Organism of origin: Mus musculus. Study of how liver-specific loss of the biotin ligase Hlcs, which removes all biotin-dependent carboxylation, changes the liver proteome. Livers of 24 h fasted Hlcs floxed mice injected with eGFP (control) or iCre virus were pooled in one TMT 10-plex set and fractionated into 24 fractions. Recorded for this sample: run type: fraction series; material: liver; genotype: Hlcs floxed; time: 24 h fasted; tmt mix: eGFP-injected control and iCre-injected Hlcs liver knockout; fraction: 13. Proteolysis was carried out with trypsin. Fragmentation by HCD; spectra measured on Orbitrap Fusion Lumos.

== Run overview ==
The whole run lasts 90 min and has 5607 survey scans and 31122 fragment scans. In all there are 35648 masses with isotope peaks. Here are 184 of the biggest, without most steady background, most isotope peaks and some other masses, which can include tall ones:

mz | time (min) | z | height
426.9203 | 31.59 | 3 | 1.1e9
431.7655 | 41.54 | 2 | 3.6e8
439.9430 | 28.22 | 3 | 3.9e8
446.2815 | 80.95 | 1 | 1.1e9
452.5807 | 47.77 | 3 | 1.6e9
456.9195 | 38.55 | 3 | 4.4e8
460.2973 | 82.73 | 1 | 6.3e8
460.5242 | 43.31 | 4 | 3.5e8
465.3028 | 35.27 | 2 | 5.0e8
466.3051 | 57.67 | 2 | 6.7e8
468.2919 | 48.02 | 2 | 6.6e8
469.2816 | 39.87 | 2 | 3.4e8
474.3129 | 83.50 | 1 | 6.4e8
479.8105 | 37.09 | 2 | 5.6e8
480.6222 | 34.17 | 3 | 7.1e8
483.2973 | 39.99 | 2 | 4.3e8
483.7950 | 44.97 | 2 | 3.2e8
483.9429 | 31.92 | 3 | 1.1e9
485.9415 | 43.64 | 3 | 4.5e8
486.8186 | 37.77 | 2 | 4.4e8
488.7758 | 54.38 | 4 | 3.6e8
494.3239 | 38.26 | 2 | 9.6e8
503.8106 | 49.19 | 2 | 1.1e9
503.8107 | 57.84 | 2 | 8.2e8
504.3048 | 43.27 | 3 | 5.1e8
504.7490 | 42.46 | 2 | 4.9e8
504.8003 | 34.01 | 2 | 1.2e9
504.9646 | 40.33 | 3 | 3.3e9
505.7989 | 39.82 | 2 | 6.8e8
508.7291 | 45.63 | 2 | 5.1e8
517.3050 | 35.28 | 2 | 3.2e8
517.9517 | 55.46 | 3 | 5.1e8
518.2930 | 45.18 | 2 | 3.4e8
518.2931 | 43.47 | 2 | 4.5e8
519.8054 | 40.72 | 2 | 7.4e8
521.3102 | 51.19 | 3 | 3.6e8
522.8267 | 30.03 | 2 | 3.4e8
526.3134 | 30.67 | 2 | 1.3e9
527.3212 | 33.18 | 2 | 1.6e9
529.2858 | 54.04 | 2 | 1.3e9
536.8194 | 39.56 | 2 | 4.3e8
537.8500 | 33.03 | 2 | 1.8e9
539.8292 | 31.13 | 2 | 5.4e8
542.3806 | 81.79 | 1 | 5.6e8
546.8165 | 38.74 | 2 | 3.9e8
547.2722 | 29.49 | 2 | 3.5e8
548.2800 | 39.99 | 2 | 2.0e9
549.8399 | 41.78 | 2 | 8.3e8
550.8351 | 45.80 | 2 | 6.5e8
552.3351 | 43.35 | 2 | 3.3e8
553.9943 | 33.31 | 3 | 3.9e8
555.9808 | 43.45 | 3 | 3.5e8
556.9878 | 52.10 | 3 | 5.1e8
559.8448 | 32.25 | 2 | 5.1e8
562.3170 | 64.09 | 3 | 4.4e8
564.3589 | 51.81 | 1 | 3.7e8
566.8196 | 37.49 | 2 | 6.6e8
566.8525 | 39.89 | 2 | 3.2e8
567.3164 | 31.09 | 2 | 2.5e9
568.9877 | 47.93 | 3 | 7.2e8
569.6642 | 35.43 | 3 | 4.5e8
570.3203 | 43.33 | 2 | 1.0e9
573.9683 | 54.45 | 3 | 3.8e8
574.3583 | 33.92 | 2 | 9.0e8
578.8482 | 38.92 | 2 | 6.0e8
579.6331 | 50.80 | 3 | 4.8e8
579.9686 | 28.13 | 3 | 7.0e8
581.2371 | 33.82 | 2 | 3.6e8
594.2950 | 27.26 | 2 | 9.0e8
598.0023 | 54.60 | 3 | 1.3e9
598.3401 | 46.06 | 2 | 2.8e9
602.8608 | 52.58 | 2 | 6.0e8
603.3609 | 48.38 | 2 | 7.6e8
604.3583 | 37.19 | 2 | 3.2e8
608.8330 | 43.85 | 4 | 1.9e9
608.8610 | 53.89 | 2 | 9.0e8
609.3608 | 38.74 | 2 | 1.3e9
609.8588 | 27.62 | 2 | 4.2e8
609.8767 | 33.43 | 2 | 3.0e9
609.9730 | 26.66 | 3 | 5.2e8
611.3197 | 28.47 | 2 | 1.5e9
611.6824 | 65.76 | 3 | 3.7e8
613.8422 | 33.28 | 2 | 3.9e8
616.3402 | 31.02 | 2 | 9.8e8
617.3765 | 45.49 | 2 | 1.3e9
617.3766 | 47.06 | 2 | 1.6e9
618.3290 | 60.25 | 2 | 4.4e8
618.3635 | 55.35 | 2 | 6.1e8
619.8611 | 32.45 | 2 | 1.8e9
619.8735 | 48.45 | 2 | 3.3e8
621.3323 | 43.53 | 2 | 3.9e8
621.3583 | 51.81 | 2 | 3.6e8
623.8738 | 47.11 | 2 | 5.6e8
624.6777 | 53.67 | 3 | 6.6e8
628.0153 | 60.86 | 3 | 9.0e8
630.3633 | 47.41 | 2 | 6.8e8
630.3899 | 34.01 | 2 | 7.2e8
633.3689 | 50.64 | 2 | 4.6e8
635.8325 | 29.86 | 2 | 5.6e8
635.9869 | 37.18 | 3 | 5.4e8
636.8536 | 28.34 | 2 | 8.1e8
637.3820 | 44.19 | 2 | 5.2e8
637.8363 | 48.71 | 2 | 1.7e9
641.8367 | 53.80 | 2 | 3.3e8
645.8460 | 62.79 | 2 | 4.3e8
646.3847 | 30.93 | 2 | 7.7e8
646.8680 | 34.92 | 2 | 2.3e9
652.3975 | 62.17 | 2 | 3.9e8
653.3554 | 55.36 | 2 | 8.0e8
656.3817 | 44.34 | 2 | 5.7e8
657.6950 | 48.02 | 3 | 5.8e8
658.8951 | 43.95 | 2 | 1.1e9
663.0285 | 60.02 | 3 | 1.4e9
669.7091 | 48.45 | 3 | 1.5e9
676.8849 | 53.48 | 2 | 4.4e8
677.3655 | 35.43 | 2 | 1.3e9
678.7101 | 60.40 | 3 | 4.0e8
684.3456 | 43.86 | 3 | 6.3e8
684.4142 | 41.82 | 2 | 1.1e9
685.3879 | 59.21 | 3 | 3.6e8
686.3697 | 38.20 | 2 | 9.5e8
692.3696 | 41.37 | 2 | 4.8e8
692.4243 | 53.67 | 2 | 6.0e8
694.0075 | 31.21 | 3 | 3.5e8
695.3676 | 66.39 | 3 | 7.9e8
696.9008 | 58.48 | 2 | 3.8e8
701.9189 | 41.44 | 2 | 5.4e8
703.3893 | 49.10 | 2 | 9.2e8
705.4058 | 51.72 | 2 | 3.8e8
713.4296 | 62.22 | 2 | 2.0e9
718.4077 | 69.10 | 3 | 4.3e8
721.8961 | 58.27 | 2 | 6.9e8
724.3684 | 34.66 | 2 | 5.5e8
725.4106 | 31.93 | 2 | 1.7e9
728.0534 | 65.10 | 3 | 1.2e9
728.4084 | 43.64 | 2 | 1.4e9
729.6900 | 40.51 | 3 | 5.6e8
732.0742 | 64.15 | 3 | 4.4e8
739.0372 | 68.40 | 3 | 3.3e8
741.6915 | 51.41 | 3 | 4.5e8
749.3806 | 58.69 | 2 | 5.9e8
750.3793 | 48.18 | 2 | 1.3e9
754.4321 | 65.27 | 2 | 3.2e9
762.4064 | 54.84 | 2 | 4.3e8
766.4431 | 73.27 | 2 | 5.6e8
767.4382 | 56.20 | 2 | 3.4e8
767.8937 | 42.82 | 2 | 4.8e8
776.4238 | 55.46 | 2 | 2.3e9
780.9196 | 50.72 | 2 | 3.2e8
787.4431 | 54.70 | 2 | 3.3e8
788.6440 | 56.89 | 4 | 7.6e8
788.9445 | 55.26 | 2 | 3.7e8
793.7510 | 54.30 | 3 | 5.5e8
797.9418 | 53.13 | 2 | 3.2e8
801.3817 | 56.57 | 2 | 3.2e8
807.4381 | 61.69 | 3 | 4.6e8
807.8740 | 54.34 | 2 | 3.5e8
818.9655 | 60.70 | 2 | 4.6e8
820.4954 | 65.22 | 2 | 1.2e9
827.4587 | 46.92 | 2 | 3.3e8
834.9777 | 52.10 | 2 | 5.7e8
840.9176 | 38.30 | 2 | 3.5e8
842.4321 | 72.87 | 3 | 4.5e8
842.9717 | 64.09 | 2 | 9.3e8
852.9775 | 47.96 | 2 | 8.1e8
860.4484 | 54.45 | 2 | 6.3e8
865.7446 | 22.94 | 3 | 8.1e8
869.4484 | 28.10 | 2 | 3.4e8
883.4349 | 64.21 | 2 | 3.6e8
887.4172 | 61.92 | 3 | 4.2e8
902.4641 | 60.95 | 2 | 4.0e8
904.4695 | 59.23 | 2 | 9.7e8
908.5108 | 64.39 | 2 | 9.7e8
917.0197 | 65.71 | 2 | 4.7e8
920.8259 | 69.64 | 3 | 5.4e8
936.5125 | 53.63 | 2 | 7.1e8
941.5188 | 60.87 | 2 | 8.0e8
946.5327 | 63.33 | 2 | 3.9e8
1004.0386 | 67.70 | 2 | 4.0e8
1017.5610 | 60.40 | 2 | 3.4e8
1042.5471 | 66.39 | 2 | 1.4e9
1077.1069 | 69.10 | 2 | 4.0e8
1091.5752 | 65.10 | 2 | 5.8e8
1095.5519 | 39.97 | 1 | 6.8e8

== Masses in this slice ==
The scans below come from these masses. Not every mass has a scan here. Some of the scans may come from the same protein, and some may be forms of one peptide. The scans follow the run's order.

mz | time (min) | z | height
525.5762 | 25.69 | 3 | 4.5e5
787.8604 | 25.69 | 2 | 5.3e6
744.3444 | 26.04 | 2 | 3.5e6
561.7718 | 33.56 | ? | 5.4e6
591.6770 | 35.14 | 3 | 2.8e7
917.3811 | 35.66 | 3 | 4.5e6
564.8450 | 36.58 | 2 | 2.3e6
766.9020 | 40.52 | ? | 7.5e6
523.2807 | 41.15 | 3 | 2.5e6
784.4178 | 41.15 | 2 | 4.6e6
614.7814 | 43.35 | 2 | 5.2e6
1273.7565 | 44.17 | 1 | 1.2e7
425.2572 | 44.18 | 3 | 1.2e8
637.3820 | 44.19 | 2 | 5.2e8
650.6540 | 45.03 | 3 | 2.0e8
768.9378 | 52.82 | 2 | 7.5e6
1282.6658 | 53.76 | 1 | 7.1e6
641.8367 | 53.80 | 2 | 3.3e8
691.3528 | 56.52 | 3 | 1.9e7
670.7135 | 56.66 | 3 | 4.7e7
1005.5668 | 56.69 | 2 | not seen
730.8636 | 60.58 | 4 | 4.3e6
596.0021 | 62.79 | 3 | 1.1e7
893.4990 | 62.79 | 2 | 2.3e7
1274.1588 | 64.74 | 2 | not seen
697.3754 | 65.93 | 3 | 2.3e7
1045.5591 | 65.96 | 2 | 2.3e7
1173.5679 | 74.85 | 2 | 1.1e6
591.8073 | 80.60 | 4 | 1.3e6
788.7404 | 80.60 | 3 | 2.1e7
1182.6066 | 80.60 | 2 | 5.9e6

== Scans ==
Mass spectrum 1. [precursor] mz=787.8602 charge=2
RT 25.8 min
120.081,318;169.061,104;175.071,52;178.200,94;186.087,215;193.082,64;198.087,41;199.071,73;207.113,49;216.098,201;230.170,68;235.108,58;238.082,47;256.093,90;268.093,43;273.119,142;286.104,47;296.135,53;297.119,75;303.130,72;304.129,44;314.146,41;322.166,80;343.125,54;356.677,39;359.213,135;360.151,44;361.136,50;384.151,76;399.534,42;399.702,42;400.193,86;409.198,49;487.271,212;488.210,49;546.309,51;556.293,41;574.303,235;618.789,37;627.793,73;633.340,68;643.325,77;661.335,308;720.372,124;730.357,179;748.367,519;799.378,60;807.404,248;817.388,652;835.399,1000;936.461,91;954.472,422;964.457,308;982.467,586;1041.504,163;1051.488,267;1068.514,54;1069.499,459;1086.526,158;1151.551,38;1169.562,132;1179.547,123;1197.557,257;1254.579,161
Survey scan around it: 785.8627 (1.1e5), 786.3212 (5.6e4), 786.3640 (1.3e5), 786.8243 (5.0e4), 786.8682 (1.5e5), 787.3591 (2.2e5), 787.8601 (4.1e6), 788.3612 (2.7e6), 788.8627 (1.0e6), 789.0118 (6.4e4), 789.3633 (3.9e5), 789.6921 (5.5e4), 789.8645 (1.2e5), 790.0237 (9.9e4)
Putative peptide: (tmt)-EQSSSSFSQGQSS
Confidence: 0.99
Not ruled out: n/a
Source protein: Keratin, type I cytoskeletal 16 (KRT16, P08779, Homo sapiens) (or a close relative), a common contaminant
Peak labels: Imm-F (120.081), y2-H2O (175.071), internal QG (186.087), y2 (193.082), internal QS-H2O (198.087), internal SF-CO (207.113), internal QS (216.098), intact tag (230.170), internal SF (235.108), internal SQG (273.119), y3-H2O (303.130), internal QGQ (314.146), b1 (359.213), y4-H2O (360.151), y4-NH3 (361.136), b2 (487.271), y5-H2O (488.210), a3 (546.309), b3-H2O (556.293), b3 (574.303), a4 (633.340), b4-H2O (643.325), b4 (661.335), a5 (720.372), b5-H2O (730.357), b5 (748.367), a6 (807.404), b6-H2O (817.388), b6 (835.399), a7 (954.472), b7-H2O (964.457), b7 (982.467), a8 (1041.504), b8-H2O (1051.488), b8 (1069.499), a9 (1169.562), b9-H2O (1179.547), b9 (1197.557), b10 (1254.579)

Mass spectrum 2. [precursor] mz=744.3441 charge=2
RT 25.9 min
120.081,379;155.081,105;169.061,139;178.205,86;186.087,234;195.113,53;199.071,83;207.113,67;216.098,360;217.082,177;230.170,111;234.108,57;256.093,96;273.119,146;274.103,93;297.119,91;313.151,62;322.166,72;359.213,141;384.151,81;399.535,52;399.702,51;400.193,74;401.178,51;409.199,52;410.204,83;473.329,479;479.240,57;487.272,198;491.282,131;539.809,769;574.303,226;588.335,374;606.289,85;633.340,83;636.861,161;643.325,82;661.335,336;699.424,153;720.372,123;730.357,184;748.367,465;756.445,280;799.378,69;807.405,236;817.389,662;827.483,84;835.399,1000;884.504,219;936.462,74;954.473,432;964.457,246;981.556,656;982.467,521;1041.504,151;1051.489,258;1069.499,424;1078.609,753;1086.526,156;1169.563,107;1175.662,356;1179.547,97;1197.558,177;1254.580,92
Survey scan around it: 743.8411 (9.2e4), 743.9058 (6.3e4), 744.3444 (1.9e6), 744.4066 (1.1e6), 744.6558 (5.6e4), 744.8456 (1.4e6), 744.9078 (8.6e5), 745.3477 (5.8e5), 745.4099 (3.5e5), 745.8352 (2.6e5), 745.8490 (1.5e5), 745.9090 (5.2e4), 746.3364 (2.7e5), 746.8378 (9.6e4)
Compared with scan 1, the neutral mass is about 87.03 Da lighter. The peaks in common include that scan's b3, b4, b5, b6, b7, b8, b9 and b10.
Putative peptide: (tmt)-EQSSSSFSQGQS
Confidence: 0.99
Not ruled out: n/a
Source protein: Keratin, type I cytoskeletal 16 (KRT16, P08779, Homo sapiens) (or a close relative), a common contaminant
Peak labels: Imm-F (120.081), internal QG (186.087), y2-H2O (216.098), y2-NH3 (217.082), intact tag (230.170), y2 (234.108), y3-H2O (273.119), y3-NH3 (274.103), b1 (359.213), y4-H2O (401.178), b2 (487.272), b3 (574.303), a4 (633.340), b4-H2O (643.325), b4 (661.335), a5 (720.372), b5-H2O (730.357), b5 (748.367), a6 (807.405), b6-H2O (817.389), b6 (835.399), a7 (954.473), b7-H2O (964.457), b7 (982.467), a8 (1041.504), b8-H2O (1051.489), b8 (1069.499), a9 (1169.563), b9-H2O (1179.547), b9 (1197.558), b10 (1254.580)

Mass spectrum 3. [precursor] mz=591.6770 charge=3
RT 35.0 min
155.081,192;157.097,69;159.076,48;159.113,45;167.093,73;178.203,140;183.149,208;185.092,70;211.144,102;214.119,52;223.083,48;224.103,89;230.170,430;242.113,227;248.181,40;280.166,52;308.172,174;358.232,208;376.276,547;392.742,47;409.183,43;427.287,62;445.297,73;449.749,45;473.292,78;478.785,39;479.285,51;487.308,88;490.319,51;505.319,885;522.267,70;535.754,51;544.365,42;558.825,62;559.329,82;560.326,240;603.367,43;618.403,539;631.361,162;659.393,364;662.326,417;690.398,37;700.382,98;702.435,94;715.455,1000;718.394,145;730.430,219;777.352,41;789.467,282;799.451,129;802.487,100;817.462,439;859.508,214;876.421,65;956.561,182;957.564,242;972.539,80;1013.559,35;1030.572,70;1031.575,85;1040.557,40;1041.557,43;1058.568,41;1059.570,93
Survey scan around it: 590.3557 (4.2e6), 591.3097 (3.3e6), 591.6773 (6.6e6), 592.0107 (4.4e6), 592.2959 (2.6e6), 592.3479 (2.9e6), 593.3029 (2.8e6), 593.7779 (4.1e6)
Putative peptide: VSK(tmt)DASPGSPLEK(tmt)
Confidence: 0.99
Not ruled out: n/a
Source protein: Hydroxymethylglutaryl-CoA synthase, mitochondrial (Hmgcs2, P54869)
Peak labels: internal PG (155.081), internal SP-CO (157.097), internal AS (159.076), a2 (159.113), internal PL-CO (183.149), internal SP (185.092), internal PL (211.144), internal SPG-H2O (224.103), intact tag (230.170), internal SPG (242.113), y4^2 (358.232), y1 (376.276), y5-H2O^2 (392.742), internal SK(tmt)-H2O (427.287), internal SK(tmt) (445.297), internal K(tmt)D (473.292), y7^2 (478.785), y2-H2O (487.308), y2 (505.319), b3 (544.365), internal SK(tmt)D (560.326), y3 (618.403), internal SK(tmt)DA (631.361), b4 (659.393), a5 (702.435), y4 (715.455), b5 (730.430), a6 (789.467), b6-H2O (799.451), y5 (802.487), b6 (817.462), y6 (859.508), y7 (956.561), a9 (1030.572), a9+i (1031.575), b9-H2O (1040.557), b9-H2O+i (1041.557), b9 (1058.568)

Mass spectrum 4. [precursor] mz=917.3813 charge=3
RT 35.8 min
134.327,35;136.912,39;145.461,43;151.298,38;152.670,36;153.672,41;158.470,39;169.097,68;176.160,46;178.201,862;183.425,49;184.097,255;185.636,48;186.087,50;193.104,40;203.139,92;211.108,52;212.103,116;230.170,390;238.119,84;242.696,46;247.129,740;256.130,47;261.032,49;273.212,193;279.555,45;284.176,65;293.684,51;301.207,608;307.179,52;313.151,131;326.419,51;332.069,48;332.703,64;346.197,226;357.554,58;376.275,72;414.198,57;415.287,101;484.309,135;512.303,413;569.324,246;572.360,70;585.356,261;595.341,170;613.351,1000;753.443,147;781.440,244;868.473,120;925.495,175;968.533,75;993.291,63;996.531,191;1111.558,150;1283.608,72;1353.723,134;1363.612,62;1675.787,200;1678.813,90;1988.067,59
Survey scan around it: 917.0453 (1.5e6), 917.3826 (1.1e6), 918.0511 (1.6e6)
Putative peptide: no confident match

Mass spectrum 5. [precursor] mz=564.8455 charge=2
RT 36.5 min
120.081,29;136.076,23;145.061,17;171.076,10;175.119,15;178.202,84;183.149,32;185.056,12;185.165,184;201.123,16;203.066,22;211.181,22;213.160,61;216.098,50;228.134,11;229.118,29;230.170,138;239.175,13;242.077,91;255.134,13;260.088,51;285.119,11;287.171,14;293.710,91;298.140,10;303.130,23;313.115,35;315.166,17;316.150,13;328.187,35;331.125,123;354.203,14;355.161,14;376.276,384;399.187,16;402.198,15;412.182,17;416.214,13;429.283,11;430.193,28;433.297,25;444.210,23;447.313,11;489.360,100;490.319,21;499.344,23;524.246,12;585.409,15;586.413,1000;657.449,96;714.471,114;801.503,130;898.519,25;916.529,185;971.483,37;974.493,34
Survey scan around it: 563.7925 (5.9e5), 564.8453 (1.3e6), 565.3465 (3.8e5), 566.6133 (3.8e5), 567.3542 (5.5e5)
Putative peptide: VLDSGAPIK(tmt)
Confidence: 0.99
Not ruled out: n/a
Source protein: ATP synthase F(1) complex catalytic subunit beta, mitochondrial (Atp5f1b, P56480)
Peak labels: internal SG (145.061), internal DS-H2O (185.056), a2 (185.165), internal LD-CO (201.123), internal DS (203.066), b2 (213.160), internal SGA (216.098), internal LD (229.118), intact tag (230.170), internal DSG-H2O (242.077), internal DSG (260.088), internal LDS-H2O (298.140), internal LDS (316.150), b3 (328.187), internal DSGA (331.125), y1 (376.276), y2 (489.360), y3 (586.413), y4 (657.449), y5 (714.471), y6 (801.503), y7-H2O (898.519), y7 (916.529)

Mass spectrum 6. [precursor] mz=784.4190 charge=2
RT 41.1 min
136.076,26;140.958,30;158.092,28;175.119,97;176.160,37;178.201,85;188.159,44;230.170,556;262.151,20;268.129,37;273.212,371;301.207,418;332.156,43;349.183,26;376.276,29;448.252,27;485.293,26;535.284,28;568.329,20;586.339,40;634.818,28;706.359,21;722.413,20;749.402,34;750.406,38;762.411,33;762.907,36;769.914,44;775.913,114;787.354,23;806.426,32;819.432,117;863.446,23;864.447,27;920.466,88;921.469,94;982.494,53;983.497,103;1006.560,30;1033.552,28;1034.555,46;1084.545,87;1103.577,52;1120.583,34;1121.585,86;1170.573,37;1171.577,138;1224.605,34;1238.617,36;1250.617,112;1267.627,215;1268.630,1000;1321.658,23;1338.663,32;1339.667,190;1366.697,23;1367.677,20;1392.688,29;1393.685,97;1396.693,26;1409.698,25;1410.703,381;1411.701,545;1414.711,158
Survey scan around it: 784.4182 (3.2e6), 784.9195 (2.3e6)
Putative peptide: (tmt)-APSTYGGGLSVSSR
Confidence: 0.99
Not ruled out: n/a
Source protein: Keratin, type I cytoskeletal 16 (KRT16, P08779, Homo sapiens) (or a close relative), a common contaminant
Peak labels: Imm-Y (136.076), y1-NH3 (158.092), y1 (175.119), intact tag (230.170), y2 (262.151), a1 (273.212), b1 (301.207), y3-NH3 (332.156), y3 (349.183), y4 (448.252), b3 (485.293), y5 (535.284), b4-H2O (568.329), b4 (586.339), b5 (749.402), y8 (762.411), b6 (806.426), y9 (819.432), b7 (863.446), b8 (920.466), b8+i (921.469), y10 (982.494), b9 (1033.552), b10 (1120.583), y12 (1170.573), y13 (1267.627)

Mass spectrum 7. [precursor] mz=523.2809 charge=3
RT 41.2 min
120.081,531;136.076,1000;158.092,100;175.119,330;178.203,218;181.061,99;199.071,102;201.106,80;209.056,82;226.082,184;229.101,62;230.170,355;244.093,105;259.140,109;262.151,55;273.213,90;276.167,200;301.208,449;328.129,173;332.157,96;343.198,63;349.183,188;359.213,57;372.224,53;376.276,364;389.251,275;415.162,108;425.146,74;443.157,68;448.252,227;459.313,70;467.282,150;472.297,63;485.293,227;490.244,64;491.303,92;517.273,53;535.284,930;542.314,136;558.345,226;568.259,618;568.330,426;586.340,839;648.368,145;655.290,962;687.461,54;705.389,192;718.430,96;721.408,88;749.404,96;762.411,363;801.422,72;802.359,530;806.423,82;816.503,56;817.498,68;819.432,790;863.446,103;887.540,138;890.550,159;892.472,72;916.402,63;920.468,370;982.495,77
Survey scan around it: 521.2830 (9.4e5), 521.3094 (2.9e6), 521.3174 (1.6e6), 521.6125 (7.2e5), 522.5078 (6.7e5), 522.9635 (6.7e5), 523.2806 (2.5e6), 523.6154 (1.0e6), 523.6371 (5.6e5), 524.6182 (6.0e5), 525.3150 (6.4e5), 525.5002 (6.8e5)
Same neutral mass as scan 6, in a different charge state and at about the same time. Recurring here: that scan's y1, y2, y3, y4, y5, y8, y9 and y10.
Putative peptide: (tmt)-APSTYGGGLSVSSR
Confidence: 0.99
Not ruled out: n/a
Source protein: Keratin, type I cytoskeletal 16 (KRT16, P08779, Homo sapiens) (or a close relative), a common contaminant
Peak labels: Imm-Y (136.076), y1-NH3 (158.092), y1 (175.119), intact tag (230.170), y5-H2O^2 (259.140), y2 (262.151), a1 (273.213), b1 (301.208), y3-NH3 (332.157), y3 (349.183), y4 (448.252), b3-H2O (467.282), b3 (485.293), precursor-H2O^3 (517.273), y5 (535.284), a4 (558.345), b4-H2O (568.330), b4 (586.340), y6 (648.368), y7 (705.389), a5 (721.408), b5 (749.404), y8 (762.411), y9-H2O (801.422), b6 (806.423), y9 (819.432), b7 (863.446), a8 (892.472), b8 (920.468), y10 (982.495)

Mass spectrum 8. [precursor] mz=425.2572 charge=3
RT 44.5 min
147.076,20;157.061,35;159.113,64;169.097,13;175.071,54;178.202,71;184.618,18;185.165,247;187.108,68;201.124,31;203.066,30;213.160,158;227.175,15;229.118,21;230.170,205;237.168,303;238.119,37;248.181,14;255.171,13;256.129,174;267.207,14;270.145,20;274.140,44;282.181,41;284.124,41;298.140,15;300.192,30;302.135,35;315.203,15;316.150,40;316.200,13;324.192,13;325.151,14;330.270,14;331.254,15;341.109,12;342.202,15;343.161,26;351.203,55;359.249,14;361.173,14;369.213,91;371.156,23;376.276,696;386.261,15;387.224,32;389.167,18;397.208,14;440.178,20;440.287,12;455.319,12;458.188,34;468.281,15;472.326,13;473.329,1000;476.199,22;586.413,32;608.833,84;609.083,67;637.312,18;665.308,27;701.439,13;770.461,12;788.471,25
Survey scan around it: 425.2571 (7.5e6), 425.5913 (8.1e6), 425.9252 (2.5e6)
Putative peptide: LVSSVSDLPK(tmt)
Confidence: 0.99
Not ruled out: n/a
Source protein: Hydroxymethylglutaryl-CoA synthase, mitochondrial (Hmgcs2, P54869)
Peak labels: internal SS-CO (147.076), internal SS-H2O (157.061), internal VS-CO (159.113), internal VS-H2O (169.097), internal SS (175.071), a2 (185.165), internal VS (187.108), internal DL-CO (201.124), internal SD (203.066), b2 (213.160), internal DL (229.118), intact tag (230.170), y2^2 (237.168), internal VSS-H2O (256.129), internal VSS (274.140), b3-H2O (282.181), internal VSD-H2O (284.124), internal SDL-H2O (298.140), b3 (300.192), internal VSD (302.135), internal SDL (316.150), y1-NH3 (359.249), internal SSVS (361.173), b4-H2O (369.213), y1 (376.276), b4 (387.224), internal SVSD (389.167), y2-H2O (455.319), b5-H2O (468.281), y2 (473.329), y3 (586.413), y4 (701.439), y5-H2O (770.461), y5 (788.471)

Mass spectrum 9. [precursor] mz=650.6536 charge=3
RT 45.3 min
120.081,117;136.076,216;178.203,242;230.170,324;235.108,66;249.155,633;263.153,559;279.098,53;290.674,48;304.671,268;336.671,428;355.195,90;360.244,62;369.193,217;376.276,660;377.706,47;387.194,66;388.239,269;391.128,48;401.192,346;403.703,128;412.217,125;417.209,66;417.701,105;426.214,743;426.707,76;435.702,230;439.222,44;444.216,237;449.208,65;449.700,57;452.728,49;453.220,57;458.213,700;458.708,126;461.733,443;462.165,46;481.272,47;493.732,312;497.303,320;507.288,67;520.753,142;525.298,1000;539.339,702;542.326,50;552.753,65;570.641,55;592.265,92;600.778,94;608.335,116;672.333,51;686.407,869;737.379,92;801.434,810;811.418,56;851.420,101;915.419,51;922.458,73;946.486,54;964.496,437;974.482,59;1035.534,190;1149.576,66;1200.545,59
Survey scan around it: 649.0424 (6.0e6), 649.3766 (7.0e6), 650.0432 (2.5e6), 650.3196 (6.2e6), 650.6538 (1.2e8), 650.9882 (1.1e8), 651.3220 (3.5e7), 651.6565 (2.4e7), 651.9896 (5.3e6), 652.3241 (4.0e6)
Putative peptide: (tmt)-GTHM(ox)ENAYDFYK(tmt)
Confidence: 0.99
Not ruled out: n/a
Source protein: Hydroxymethylglutaryl-CoA synthase, mitochondrial (Hmgcs2, P54869)
Peak labels: Imm-F (120.081), Imm-Y (136.076), intact tag (230.170), internal AY (235.108), b3^2 (263.153), internal YD (279.098), b4^2 (336.671), a2 (360.244), y1 (376.276), b2 (388.239), internal M(ox)EN (391.128), b5^2 (401.192), b6-H2O^2 (449.208), b6-NH3^2 (449.700), b6^2 (458.213), internal M(ox)ENA (462.165), b7^2 (493.732), a3 (497.303), b3-H2O (507.288), b3 (525.298), y2 (539.339), b4-CH4SO (608.335), b4 (672.333), y3 (686.407), b5-CH4SO (737.379), y4 (801.434), b6-CH4SO (851.420), b6 (915.419), b7-CH4SO (922.458), y5-H2O (946.486), y5 (964.496), y6 (1035.534), y7 (1149.576), b9-CH4SO (1200.545)

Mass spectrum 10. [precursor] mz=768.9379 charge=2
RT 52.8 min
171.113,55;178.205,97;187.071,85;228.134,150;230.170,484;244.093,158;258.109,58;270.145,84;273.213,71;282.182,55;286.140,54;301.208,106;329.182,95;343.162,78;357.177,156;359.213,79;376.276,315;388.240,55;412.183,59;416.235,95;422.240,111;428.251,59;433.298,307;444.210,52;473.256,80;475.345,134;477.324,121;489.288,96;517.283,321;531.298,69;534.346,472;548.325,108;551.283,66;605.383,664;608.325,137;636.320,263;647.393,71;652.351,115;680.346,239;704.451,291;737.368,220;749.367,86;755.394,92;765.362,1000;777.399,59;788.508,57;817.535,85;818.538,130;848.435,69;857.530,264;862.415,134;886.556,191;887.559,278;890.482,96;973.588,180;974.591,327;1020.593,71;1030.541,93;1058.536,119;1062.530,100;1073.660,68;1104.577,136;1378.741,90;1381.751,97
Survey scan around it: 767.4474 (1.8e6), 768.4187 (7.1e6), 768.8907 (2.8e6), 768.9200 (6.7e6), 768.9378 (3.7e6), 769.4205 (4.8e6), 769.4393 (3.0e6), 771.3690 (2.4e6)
Putative peptide: (tmt)-ASEYPLVDGK(tmt)
Confidence: 0.99
Not ruled out: n/a
Source protein: Hydroxymethylglutaryl-CoA synthase, mitochondrial (Hmgcs2, P54869)
Peak labels: intact tag (230.170), a1 (273.213), b1 (301.208), y1 (376.276), b2 (388.240), y2 (433.298), a3 (489.288), b3 (517.283), y3-NH3 (531.298), y3 (548.325), y4 (647.393), a4 (652.351), b4 (680.346), b5 (777.399), y6 (857.530), b6 (890.482), y7 (1020.593), b8 (1104.577)

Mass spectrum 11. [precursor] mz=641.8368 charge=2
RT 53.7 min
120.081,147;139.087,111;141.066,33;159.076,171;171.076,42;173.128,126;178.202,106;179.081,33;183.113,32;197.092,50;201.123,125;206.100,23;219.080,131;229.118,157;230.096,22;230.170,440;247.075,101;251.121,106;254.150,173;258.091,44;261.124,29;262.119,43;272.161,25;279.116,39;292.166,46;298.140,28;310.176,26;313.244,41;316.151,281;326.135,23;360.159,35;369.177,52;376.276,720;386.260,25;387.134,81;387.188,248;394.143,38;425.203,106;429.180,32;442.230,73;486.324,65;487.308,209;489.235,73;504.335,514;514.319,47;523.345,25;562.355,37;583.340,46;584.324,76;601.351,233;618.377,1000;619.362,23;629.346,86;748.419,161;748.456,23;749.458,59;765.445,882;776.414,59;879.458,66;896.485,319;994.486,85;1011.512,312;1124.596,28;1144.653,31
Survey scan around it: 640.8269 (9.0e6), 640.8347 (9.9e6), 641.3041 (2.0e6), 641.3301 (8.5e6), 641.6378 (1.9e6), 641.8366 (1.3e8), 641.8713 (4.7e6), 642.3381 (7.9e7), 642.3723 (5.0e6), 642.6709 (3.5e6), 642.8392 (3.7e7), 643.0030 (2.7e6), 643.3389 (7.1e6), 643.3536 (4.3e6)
Putative peptide: ASLDMFNQK(tmt)
Confidence: 0.99
Not ruled out: n/a
Source protein: Hydroxymethylglutaryl-CoA synthase, mitochondrial (Hmgcs2, P54869)
Peak labels: Imm-F (120.081), b2-H2O (141.066), b2 (159.076), internal SL-CO (173.128), internal SL-H2O (183.113), internal SL (201.123), internal DM-CO (219.080), internal LD (229.118), intact tag (230.170), internal DM (247.075), internal MF-CO (251.121), b3-H2O (254.150), internal FN (262.119), b3 (272.161), internal MF (279.116), internal SLD-H2O (298.140), internal SLD (316.151), internal LDM (360.159), b4-H2O (369.177), y1 (376.276), b4 (387.188), internal DMF (394.143), y2-H2O (486.324), y2-NH3 (487.308), y2 (504.335), y3-NH3 (601.351), y3 (618.377), y4-NH3 (748.419), y4 (765.445), y5-NH3 (879.458), y5 (896.485), y6-NH3 (994.486), y6 (1011.512), y7 (1124.596)

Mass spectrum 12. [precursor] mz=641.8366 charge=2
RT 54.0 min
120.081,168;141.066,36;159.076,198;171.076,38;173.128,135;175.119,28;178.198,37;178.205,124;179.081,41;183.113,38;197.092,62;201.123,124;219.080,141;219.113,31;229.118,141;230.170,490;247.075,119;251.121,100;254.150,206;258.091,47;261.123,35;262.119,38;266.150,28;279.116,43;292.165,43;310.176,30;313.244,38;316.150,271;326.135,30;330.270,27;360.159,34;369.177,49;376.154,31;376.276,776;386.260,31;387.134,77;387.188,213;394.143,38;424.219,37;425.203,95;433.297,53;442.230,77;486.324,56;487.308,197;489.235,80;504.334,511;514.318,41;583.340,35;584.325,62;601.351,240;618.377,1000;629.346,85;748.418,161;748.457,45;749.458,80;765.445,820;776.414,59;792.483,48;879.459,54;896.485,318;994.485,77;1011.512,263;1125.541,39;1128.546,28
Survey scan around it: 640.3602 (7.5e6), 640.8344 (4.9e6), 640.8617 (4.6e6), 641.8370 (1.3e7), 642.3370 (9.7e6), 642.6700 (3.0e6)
Same precursor as scan 11 and at about the same time. Shared peaks include scan 11's b2, b4, y1, y2, y3, y4, y5 and y6.
Putative peptide: ASLDMFNQK(tmt)
Confidence: 0.99
Not ruled out: n/a
Source protein: Hydroxymethylglutaryl-CoA synthase, mitochondrial (Hmgcs2, P54869)
Peak labels: Imm-F (120.081), b2-H2O (141.066), b2 (159.076), internal SL-CO (173.128), internal SL-H2O (183.113), internal SL (201.123), internal DM-CO (219.080), internal LD (229.118), intact tag (230.170), internal DM (247.075), internal MF-CO (251.121), b3-H2O (254.150), internal FN (262.119), internal MF (279.116), internal SLD (316.150), internal LDM (360.159), b4-H2O (369.177), y1 (376.276), b4 (387.188), internal DMF (394.143), y2-H2O (486.324), y2-NH3 (487.308), y2 (504.334), y3-NH3 (601.351), y3 (618.377), y4-NH3 (748.418), y4 (765.445), y5-NH3 (879.459), y5 (896.485), y6-NH3 (994.485), y6 (1011.512)

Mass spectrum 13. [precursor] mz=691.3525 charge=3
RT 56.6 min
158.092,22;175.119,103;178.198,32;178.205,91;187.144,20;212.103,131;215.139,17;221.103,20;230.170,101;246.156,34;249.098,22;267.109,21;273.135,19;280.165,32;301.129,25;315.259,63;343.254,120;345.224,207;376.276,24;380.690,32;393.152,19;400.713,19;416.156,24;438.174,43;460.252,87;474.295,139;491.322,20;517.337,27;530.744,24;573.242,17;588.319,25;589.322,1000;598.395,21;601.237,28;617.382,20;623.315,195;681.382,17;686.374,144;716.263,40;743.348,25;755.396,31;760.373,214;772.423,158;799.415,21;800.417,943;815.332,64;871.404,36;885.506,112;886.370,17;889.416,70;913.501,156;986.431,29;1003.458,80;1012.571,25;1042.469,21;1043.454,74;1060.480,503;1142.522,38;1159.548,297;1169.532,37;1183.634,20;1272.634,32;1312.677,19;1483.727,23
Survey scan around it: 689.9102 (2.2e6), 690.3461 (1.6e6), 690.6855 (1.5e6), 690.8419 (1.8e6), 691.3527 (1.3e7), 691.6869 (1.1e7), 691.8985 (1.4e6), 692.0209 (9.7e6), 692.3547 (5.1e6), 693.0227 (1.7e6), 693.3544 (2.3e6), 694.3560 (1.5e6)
Putative peptide: (tmt)-IMDPNIVGNEHYDVAR
Confidence: 0.99
Not ruled out: n/a
Source protein: ATP synthase F(1) complex catalytic subunit beta, mitochondrial (Atp5f1b, P56480)
Peak labels: y1-NH3 (158.092), y1 (175.119), internal PN (212.103), intact tag (230.170), y2 (246.156), internal EH-H2O (249.098), internal EH (267.109), internal HY-CO (273.135), internal HY (301.129), a1 (315.259), b1 (343.254), y3 (345.224), y6^2 (380.690), internal HYD (416.156), internal GNEH (438.174), y4 (460.252), b2 (474.295), y9^2 (530.744), b3 (589.322), y5 (623.315), b4 (686.374), y6-NH3 (743.348), y6 (760.373), a5 (772.423), b5 (800.417), y7-H2O (871.404), a6 (885.506), y7 (889.416), b6 (913.501), y8-NH3 (986.431), y8 (1003.458), b7 (1012.571), y9-H2O (1042.469), y9-NH3 (1043.454), y9 (1060.480), y10-NH3 (1142.522), y10 (1159.548), b9 (1183.634), y11 (1272.634), b10 (1312.677), y13 (1483.727)

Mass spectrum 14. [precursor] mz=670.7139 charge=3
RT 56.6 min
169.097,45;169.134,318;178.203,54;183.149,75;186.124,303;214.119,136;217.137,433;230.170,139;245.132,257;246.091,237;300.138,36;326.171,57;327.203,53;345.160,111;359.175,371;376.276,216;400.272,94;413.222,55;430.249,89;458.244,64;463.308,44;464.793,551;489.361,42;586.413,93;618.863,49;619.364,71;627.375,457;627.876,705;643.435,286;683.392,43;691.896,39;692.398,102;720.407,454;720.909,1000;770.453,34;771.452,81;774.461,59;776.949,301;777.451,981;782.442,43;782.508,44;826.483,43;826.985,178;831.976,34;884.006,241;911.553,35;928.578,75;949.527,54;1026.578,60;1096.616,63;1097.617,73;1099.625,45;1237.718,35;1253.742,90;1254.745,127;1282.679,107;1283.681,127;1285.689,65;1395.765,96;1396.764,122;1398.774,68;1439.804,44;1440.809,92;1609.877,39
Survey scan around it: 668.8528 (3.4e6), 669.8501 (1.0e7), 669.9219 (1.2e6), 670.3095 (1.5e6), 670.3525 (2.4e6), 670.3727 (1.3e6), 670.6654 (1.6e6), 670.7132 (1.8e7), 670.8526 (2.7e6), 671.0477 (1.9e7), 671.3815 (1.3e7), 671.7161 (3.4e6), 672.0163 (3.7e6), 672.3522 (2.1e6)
Putative peptide: IMNVIGEPIDERGPIK(tmt)
Confidence: 0.99
Not ruled out: n/a
Source protein: ATP synthase F(1) complex catalytic subunit beta, mitochondrial (Atp5f1b, P56480)
Peak labels: a2 (217.137), intact tag (230.170), b2 (245.132), internal PID (326.171), internal NVI (327.203), internal MNV (345.160), b3 (359.175), y1 (376.276), y5^2 (400.272), a4 (430.249), b4 (458.244), y6^2 (464.793), y2 (489.361), y3 (586.413), y9-NH3^2 (618.863), y9-NH3^2+i (619.364), y9^2 (627.375), y9^2+i (627.876), y4 (643.435), y10^2 (691.896), y11^2 (720.407), y12^2 (776.949), y5-NH3 (782.508), y13^2 (826.483), y6-NH3 (911.553), y6 (928.578), b9-H2O (949.527), y7-NH3 (1026.578), y9 (1253.742), y9+i (1254.745), y11 (1439.804)

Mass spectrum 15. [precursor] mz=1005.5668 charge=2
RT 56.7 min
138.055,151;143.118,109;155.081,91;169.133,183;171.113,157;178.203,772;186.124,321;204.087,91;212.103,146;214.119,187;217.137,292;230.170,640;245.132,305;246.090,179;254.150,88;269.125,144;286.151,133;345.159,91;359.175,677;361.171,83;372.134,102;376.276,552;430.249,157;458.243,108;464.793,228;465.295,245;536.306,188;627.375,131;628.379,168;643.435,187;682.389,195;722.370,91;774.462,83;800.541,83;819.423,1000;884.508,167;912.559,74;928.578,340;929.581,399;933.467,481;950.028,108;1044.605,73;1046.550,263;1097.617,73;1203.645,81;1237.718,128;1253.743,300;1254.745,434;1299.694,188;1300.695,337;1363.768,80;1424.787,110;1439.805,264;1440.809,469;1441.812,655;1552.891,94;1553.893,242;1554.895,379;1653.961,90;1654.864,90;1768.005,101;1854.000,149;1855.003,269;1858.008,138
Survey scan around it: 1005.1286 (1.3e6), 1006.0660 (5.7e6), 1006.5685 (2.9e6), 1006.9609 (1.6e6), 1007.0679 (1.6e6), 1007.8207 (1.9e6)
Same neutral mass as scan 14, in a different charge state and at about the same time. The peaks in common include scan 14's b3, b4, y1, y4, y6, y9, y9^2 and y11.
Putative peptide: IMNVIGEPIDERGPIK(tmt)
Confidence: 0.99
Not ruled out: n/a
Source protein: ATP synthase F(1) complex catalytic subunit beta, mitochondrial (Atp5f1b, P56480)
Peak labels: a2 (217.137), intact tag (230.170), b2 (245.132), internal MNV (345.159), b3 (359.175), y1 (376.276), a4 (430.249), b4 (458.243), y9^2 (627.375), y4 (643.435), y6 (928.578), y6+i (929.581), y9 (1253.743), y9+i (1254.745), y11 (1439.805), y12 (1552.891)

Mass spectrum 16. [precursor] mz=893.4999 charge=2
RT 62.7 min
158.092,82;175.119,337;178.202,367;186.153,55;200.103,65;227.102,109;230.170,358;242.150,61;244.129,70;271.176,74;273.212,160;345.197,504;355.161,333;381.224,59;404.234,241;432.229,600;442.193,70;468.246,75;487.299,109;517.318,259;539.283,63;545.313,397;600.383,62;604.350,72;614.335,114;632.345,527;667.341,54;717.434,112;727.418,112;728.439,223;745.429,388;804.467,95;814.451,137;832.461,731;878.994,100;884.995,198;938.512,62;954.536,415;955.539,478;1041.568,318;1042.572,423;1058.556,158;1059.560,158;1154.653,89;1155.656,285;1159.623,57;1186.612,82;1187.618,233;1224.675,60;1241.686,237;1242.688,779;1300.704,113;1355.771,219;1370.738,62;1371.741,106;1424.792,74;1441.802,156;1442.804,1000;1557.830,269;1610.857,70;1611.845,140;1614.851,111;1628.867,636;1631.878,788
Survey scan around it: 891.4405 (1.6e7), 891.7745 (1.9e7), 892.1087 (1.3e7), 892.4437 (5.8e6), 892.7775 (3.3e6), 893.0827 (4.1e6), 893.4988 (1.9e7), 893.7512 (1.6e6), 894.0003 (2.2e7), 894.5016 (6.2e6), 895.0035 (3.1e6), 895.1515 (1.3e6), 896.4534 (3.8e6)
Putative peptide: (tmt)-DSISLSPEQLAQLR
Confidence: 0.99
Not ruled out: n/a
Source protein: Carbonic anhydrase 1 (Ca1, P13634)
Peak labels: y1-NH3 (158.092), y1 (175.119), internal AQ (200.103), internal PE (227.102), intact tag (230.170), internal QL (242.150), y2-NH3 (271.176), b1 (345.197), internal PEQ (355.161), a2 (404.234), b2 (432.229), internal SPEQ (442.193), internal PEQL (468.246), y4 (487.299), a3 (517.318), internal PEQLA (539.283), b3 (545.313), y5 (600.383), a4 (604.350), b4-H2O (614.335), b4 (632.345), internal PEQLAQ (667.341), a5 (717.434), b5-H2O (727.418), y6 (728.439), b5 (745.429), a6 (804.467), b6-H2O (814.451), b6 (832.461), y8 (954.536), y8+i (955.539), y9 (1041.568), b8 (1058.556), b8+i (1059.560), y10 (1154.653), b9 (1186.612), y11 (1241.686), b11 (1370.738), y13 (1441.802)

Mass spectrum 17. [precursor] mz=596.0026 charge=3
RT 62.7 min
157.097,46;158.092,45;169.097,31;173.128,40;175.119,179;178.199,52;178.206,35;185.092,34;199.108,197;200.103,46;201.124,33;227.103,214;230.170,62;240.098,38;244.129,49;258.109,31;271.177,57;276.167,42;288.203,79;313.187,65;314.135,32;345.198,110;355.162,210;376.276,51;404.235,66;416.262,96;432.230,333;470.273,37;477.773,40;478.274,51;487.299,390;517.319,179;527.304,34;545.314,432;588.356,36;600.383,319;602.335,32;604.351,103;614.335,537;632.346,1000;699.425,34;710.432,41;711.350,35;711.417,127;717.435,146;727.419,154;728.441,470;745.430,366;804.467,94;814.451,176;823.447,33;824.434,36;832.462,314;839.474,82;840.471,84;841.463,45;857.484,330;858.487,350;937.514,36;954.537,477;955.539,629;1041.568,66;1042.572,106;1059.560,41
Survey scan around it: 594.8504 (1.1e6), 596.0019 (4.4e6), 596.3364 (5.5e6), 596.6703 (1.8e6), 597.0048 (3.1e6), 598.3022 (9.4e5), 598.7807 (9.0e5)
Same neutral mass as scan 16, at another charge and at about the same time. The peaks in common include that scan's b5, b6, y1, y4, y5, y6, y8 and y9.
Putative peptide: (tmt)-DSISLSPEQLAQLR
Confidence: 0.99
Not ruled out: n/a
Source protein: Carbonic anhydrase 1 (Ca1, P13634)
Peak labels: internal SP-CO (157.097), y1-NH3 (158.092), internal SI-CO (173.128), y1 (175.119), internal SP (185.092), internal PE-CO (199.108), internal AQ (200.103), internal SI (201.124), internal PE (227.103), intact tag (230.170), internal EQ-H2O (240.098), internal EQ (258.109), y2-NH3 (271.177), y2 (288.203), internal QLA (313.187), internal SPE (314.135), b1 (345.198), internal PEQ (355.162), a2 (404.235), y3 (416.262), b2 (432.230), y4-NH3 (470.273), y8^2 (477.773), y4 (487.299), a3 (517.319), b3-H2O (527.304), b3 (545.314), y5 (600.383), a4 (604.351), b4-H2O (614.335), b4 (632.346), y6-NH3 (711.417), a5 (717.435), b5-H2O (727.419), y6 (728.441), b5 (745.430), a6 (804.467), b6-H2O (814.451), b6 (832.462), y7-H2O (839.474), y7-H2O+i (840.471), y7 (857.484), y7+i (858.487), y8-NH3 (937.514), y8 (954.537), y9 (1041.568)

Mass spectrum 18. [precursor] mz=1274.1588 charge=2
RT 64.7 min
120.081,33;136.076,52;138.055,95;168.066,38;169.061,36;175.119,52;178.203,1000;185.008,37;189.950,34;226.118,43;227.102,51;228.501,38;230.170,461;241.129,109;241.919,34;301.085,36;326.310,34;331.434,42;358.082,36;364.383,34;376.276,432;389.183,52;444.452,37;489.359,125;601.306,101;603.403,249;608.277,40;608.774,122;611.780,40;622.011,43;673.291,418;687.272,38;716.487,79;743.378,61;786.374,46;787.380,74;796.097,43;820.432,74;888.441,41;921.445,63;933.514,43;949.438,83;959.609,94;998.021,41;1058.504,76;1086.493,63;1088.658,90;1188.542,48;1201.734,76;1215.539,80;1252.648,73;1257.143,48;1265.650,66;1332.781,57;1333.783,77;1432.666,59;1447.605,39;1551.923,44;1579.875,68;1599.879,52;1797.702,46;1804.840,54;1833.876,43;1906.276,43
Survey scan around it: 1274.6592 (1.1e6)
Putative peptide: TREGNDLYHEMIESGVINLK(tmt)
Confidence: 0.99
Not ruled out: n/a
Source protein: ATP synthase F(1) complex catalytic subunit beta, mitochondrial (Atp5f1b, P56480)
Peak labels: Imm-Y (136.076), intact tag (230.170), b2-NH3 (241.129), y1 (376.276), y2 (489.359), y3 (603.403), b10^2 (608.277), b6 (673.291), y4 (716.487), b7 (786.374), a8 (921.445), b8 (949.438), y7 (959.609), a9 (1058.504), b9 (1086.493), y8 (1088.658), y9 (1201.734), b10 (1215.539), precursor-NH3^2 (1265.650), y10 (1332.781), y10+i (1333.783)

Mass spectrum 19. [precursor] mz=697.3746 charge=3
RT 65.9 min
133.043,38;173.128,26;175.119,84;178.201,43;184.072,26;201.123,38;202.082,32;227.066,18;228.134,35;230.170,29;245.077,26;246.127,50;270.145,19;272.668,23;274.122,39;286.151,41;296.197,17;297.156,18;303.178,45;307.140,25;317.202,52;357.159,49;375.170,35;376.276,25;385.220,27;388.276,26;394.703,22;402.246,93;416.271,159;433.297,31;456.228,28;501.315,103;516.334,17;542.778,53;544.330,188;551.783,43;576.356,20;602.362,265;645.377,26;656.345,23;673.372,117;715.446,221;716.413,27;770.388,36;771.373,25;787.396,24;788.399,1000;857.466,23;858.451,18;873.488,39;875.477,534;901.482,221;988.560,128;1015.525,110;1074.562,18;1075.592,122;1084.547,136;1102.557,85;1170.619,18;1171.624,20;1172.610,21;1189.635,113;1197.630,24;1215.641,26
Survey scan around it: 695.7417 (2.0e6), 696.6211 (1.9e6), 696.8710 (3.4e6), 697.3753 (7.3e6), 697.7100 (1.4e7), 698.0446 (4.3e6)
Putative peptide: (tmt)-SVQEDINSLC(cam)LTVVQR
Confidence: 0.99
Not ruled out: n/a
Source protein: Hydroxymethylglutaryl-CoA synthase, mitochondrial (Hmgcs2, P54869)
Peak labels: Imm-C(cam) (133.043), internal SL-CO (173.128), y1 (175.119), internal NS-H2O (184.072), internal SL (201.123), internal NS (202.082), internal ED-H2O (227.066), internal VQ (228.134), intact tag (230.170), internal ED (245.077), internal LC(cam)-CO (246.127), internal LC(cam) (274.122), y2-NH3 (286.151), y2 (303.178), b1 (317.202), internal C(cam)LT-H2O (357.159), internal C(cam)LT (375.170), y3-NH3 (385.220), a2 (388.276), y3 (402.246), b2 (416.271), y4 (501.315), a3 (516.334), b3 (544.330), y5 (602.362), a4 (645.377), b4-NH3 (656.345), b4 (673.372), y6 (715.446), b5-H2O (770.388), b5-NH3 (771.373), b5 (788.399), y7-H2O (857.466), y7-NH3 (858.451), a6 (873.488), y7 (875.477), b6 (901.482), y8 (988.560), b7 (1015.525), a8 (1074.562), y9 (1075.592), b8-H2O (1084.547), b8 (1102.557), y10-H2O (1171.624), y10-NH3 (1172.610), y10 (1189.635), b9-H2O (1197.630), b9 (1215.641)

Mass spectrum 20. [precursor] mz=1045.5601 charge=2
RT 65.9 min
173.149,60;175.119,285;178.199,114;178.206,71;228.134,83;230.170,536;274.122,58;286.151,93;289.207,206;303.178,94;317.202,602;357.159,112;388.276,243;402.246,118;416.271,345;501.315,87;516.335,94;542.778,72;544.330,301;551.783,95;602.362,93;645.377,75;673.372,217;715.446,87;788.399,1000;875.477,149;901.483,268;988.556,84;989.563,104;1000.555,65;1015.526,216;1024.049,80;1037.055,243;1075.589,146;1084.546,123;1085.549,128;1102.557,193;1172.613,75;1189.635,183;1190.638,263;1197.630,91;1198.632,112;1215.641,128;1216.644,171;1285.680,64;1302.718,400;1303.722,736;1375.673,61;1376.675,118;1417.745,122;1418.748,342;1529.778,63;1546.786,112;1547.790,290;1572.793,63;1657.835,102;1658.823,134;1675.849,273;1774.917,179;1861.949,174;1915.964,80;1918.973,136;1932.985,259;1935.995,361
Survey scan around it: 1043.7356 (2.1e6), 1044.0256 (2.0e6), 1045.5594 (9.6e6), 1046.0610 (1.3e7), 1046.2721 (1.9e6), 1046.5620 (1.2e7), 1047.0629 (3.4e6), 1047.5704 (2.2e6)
Same neutral mass as scan 19, at another charge and at about the same time. The peaks in common include that scan's y3, y4, y5, y6, y7, y8, y9 and y10.
Putative peptide: (tmt)-SVQEDINSLC(cam)LTVVQR
Confidence: 0.99
Not ruled out: n/a
Source protein: Hydroxymethylglutaryl-CoA synthase, mitochondrial (Hmgcs2, P54869)
Peak labels: y1 (175.119), internal VQ (228.134), intact tag (230.170), internal LC(cam) (274.122), y2-NH3 (286.151), a1 (289.207), y2 (303.178), b1 (317.202), a2 (388.276), y3 (402.246), b2 (416.271), y4 (501.315), a3 (516.335), b3 (544.330), y5 (602.362), a4 (645.377), b4 (673.372), y6 (715.446), b5 (788.399), y7 (875.477), b6 (901.483), y8 (988.556), y8+i (989.563), b7 (1015.526), precursor-NH3^2 (1037.055), y9 (1075.589), b8-H2O (1084.546), b8-H2O+i (1085.549), b8 (1102.557), y10-NH3 (1172.613), y10 (1189.635), y10+i (1190.638), b9-H2O (1197.630), b9-H2O+i (1198.632), b9 (1215.641), b9+i (1216.644), y11 (1302.718), b10 (1375.673), y12 (1417.745), y13 (1546.786), y14-NH3 (1657.835)

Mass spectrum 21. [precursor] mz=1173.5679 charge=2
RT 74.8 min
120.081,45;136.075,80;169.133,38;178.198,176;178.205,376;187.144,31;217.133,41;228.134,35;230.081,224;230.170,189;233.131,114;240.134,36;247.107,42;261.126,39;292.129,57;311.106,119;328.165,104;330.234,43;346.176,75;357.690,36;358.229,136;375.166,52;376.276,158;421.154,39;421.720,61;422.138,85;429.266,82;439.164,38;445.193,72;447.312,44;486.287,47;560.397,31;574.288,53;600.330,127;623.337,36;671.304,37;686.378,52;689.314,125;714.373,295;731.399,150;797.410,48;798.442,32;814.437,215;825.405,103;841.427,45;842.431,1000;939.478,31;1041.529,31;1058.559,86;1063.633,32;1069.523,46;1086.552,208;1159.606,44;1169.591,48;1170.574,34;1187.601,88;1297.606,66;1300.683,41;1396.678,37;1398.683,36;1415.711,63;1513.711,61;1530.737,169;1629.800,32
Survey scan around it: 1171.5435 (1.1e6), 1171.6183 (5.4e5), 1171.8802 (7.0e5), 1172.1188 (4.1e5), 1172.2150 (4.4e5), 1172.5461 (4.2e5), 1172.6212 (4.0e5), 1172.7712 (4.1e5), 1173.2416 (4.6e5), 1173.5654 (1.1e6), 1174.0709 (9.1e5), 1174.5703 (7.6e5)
Putative peptide: (tmt)-QAGNNQPFTLDDVQYM(ox)IF
Confidence: 0.99
Not ruled out: n/a
Source protein: Hydroxymethylglutaryl-CoA synthase, mitochondrial (Hmgcs2, P54869)
Peak labels: Imm-F (120.081), Imm-Y (136.075), internal VQ (228.134), intact tag (230.170), internal M(ox)I-CO (233.131), internal M(ox)I (261.126), internal QY (292.129), internal YM(ox) (311.106), internal PFT-H2O (328.165), a1 (330.234), internal PFT (346.176), b1 (358.229), b2 (429.266), internal QYM(ox) (439.164), internal TLDD (445.193), b3 (486.287), internal PFTLD (574.288), b4 (600.330), a5 (686.378), internal PFTLDD (689.314), b5 (714.373), a6 (814.437), b6-NH3 (825.405), b6 (842.431), b7 (939.478), a8 (1058.559), b8-NH3 (1069.523), b8 (1086.552), a9 (1159.606), b9-H2O (1169.591), b9-NH3 (1170.574), b9 (1187.601), b10 (1300.683), b11-NH3 (1398.683), b11 (1415.711), b12-NH3 (1513.711), b12 (1530.737), b13 (1629.800)

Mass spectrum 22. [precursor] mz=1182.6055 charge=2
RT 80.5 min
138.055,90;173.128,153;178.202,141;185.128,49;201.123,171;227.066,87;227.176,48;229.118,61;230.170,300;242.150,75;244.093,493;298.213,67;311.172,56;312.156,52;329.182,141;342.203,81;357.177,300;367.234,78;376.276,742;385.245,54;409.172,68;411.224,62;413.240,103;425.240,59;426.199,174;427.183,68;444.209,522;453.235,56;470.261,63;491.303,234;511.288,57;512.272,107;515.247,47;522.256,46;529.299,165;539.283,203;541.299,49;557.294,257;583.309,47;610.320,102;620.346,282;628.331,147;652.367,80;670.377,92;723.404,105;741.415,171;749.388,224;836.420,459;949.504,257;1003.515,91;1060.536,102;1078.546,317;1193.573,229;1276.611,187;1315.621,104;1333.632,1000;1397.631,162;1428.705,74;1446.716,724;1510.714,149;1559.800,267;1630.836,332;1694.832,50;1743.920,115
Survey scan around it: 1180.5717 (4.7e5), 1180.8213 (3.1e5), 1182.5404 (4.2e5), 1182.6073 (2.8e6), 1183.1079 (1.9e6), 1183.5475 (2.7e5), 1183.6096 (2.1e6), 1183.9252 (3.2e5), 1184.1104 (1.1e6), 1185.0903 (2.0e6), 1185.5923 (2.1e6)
Putative peptide: SLQDIIAILGM(ox)DELSEEDK(tmt)
Confidence: 0.99
Not ruled out: n/a
Source protein: ATP synthase F(1) complex catalytic subunit beta, mitochondrial (Atp5f1b, P56480)
Peak labels: a2 (173.128), internal IA (185.128), b2 (201.123), internal II (227.176), internal DI (229.118), intact tag (230.170), internal LQ (242.150), internal QD (244.093), internal IIA (298.213), b3-H2O (311.172), b3-NH3 (312.156), b3 (329.182), internal DII (342.203), internal LQD (357.177), y1 (376.276), internal DIIA (413.240), b4-H2O (426.199), b4-NH3 (427.183), b4 (444.209), internal LQDI (470.261), y2 (491.303), a5 (529.299), b5-H2O (539.283), b5 (557.294), y3 (620.346), b6-H2O (652.367), b6 (670.377), b7-H2O (723.404), b7 (741.415), y4 (749.388), y5 (836.420), y6 (949.504), y7-H2O (1060.536), y7 (1078.546), y8 (1193.573), y9-CH4SO (1276.611), y10-CH4SO (1333.632), y10 (1397.631), y11-CH4SO (1446.716), y11 (1510.714), y12-CH4SO (1559.800), y13-CH4SO (1630.836), y13 (1694.832), y14-CH4SO (1743.920)

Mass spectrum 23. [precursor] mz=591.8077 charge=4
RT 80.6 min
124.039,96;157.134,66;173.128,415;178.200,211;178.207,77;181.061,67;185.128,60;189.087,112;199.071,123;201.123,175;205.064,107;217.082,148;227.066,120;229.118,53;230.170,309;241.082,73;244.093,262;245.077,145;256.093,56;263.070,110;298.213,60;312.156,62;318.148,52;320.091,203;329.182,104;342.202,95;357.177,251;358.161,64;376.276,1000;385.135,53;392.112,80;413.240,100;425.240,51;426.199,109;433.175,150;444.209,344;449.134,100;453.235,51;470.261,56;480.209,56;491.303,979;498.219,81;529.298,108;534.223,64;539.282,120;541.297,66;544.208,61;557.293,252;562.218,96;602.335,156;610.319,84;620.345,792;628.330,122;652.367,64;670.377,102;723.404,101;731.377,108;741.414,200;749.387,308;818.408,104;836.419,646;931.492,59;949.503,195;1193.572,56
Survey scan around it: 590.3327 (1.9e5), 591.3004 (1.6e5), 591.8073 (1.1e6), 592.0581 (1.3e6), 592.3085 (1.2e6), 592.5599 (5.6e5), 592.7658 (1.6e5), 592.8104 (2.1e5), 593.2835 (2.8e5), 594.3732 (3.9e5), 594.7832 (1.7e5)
The same neutral mass as scan 22, in a different charge state and at about the same time. Recurring here: that scan's b7, y1, y2, y3, y4, y5, y6 and y8.
Putative peptide: SLQDIIAILGM(ox)DELSEEDK(tmt)
Confidence: 0.99
Not ruled out: n/a
Source protein: ATP synthase F(1) complex catalytic subunit beta, mitochondrial (Atp5f1b, P56480)
Peak labels: internal IA-CO (157.134), a2 (173.128), internal IA (185.128), internal SE-CO (189.087), internal SE-H2O (199.071), b2 (201.123), internal GM(ox) (205.064), internal SE (217.082), internal DE-H2O (227.066), internal DI (229.118), intact tag (230.170), internal QD (244.093), internal DE (245.077), internal M(ox)D (263.070), internal IIA (298.213), b3-NH3 (312.156), internal LGM(ox) (318.148), internal GM(ox)D (320.091), b3 (329.182), internal DII (342.202), internal LQD (357.177), internal DEL (358.161), y1 (376.276), internal M(ox)DE (392.112), internal DIIA (413.240), b4-H2O (426.199), internal LGM(ox)D (433.175), b4 (444.209), internal GM(ox)DE (449.134), internal LQDI (470.261), y2 (491.303), a5 (529.298), b5-H2O (539.282), b5 (557.293), y3-H2O (602.335), y3 (620.345), b6-H2O (652.367), b6 (670.377), b7-H2O (723.404), y4-H2O (731.377), b7 (741.414), y4 (749.387), y5-H2O (818.408), y5 (836.419), y6-H2O (931.492), y6 (949.503), y8 (1193.572)

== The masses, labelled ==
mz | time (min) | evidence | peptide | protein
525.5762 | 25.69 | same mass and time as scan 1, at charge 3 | (tmt)-EQSSSSFSQGQSS | KRT16 of Homo sapiens (or a close relative), a contaminant
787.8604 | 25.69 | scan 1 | (tmt)-EQSSSSFSQGQSS | KRT16 of Homo sapiens (or a close relative), a contaminant
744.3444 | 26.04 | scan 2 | (tmt)-EQSSSSFSQGQS | KRT16 of Homo sapiens (or a close relative), a contaminant
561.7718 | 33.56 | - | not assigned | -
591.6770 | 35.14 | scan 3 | VSK(tmt)DASPGSPLEK(tmt) | Hmgcs2
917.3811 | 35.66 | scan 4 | not assigned | -
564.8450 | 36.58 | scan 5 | VLDSGAPIK(tmt) | Atp5f1b
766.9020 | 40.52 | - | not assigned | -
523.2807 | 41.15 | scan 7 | (tmt)-APSTYGGGLSVSSR | KRT16 of Homo sapiens (or a close relative), a contaminant
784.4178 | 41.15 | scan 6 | (tmt)-APSTYGGGLSVSSR | KRT16 of Homo sapiens (or a close relative), a contaminant
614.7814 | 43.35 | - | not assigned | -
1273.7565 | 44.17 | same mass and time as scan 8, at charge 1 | LVSSVSDLPK(tmt) | Hmgcs2
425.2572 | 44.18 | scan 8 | LVSSVSDLPK(tmt) | Hmgcs2
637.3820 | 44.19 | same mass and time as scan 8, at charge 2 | LVSSVSDLPK(tmt) | Hmgcs2
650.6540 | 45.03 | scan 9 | (tmt)-GTHM(ox)ENAYDFYK(tmt) | Hmgcs2
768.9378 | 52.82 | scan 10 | (tmt)-ASEYPLVDGK(tmt) | Hmgcs2
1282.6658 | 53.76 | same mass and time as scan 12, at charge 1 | ASLDMFNQK(tmt) | Hmgcs2
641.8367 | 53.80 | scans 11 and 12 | ASLDMFNQK(tmt) | Hmgcs2
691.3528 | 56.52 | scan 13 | (tmt)-IMDPNIVGNEHYDVAR | Atp5f1b
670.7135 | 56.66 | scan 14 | IMNVIGEPIDERGPIK(tmt) | Atp5f1b
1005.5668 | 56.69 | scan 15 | IMNVIGEPIDERGPIK(tmt) | Atp5f1b
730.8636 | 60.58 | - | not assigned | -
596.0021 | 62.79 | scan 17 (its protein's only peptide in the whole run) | (tmt)-DSISLSPEQLAQLR | Ca1 (rests on one peptide)
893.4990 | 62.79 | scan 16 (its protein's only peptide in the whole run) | (tmt)-DSISLSPEQLAQLR | Ca1 (rests on one peptide)
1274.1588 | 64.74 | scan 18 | TREGNDLYHEMIESGVINLK(tmt) | Atp5f1b
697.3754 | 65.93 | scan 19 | (tmt)-SVQEDINSLC(cam)LTVVQR | Hmgcs2
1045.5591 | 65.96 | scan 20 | (tmt)-SVQEDINSLC(cam)LTVVQR | Hmgcs2
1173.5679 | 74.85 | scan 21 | (tmt)-QAGNNQPFTLDDVQYM(ox)IF | Hmgcs2
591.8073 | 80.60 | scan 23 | SLQDIIAILGM(ox)DELSEEDK(tmt) | Atp5f1b
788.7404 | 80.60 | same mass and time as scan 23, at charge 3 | SLQDIIAILGM(ox)DELSEEDK(tmt) | Atp5f1b
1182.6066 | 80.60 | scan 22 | SLQDIIAILGM(ox)DELSEEDK(tmt) | Atp5f1b

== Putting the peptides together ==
- Scans 1, 2, 6 and 7: 3 peptides of Keratin, type I cytoskeletal 16 (KRT16, P08779, Homo sapiens), a common contaminant. These scans cover residues 42-55 and 461-473 of its 473 residues.
- Scans 3, 8, 9, 10, 11, 12, 19, 20 and 21: 7 peptides of Hydroxymethylglutaryl-CoA synthase, mitochondrial (Hmgcs2, P54869). These scans cover residues 97-112, 232-243, 247-256, 283-300, 359-367 and 425-447 of its 508 residues.
- Scans 5, 13, 14, 15, 18, 22 and 23: 5 peptides of ATP synthase F(1) complex catalytic subunit beta, mitochondrial (Atp5f1b, P56480). These scans cover residues 125-133, 144-159, 240-259, 407-422 and 433-451 of its 529 residues.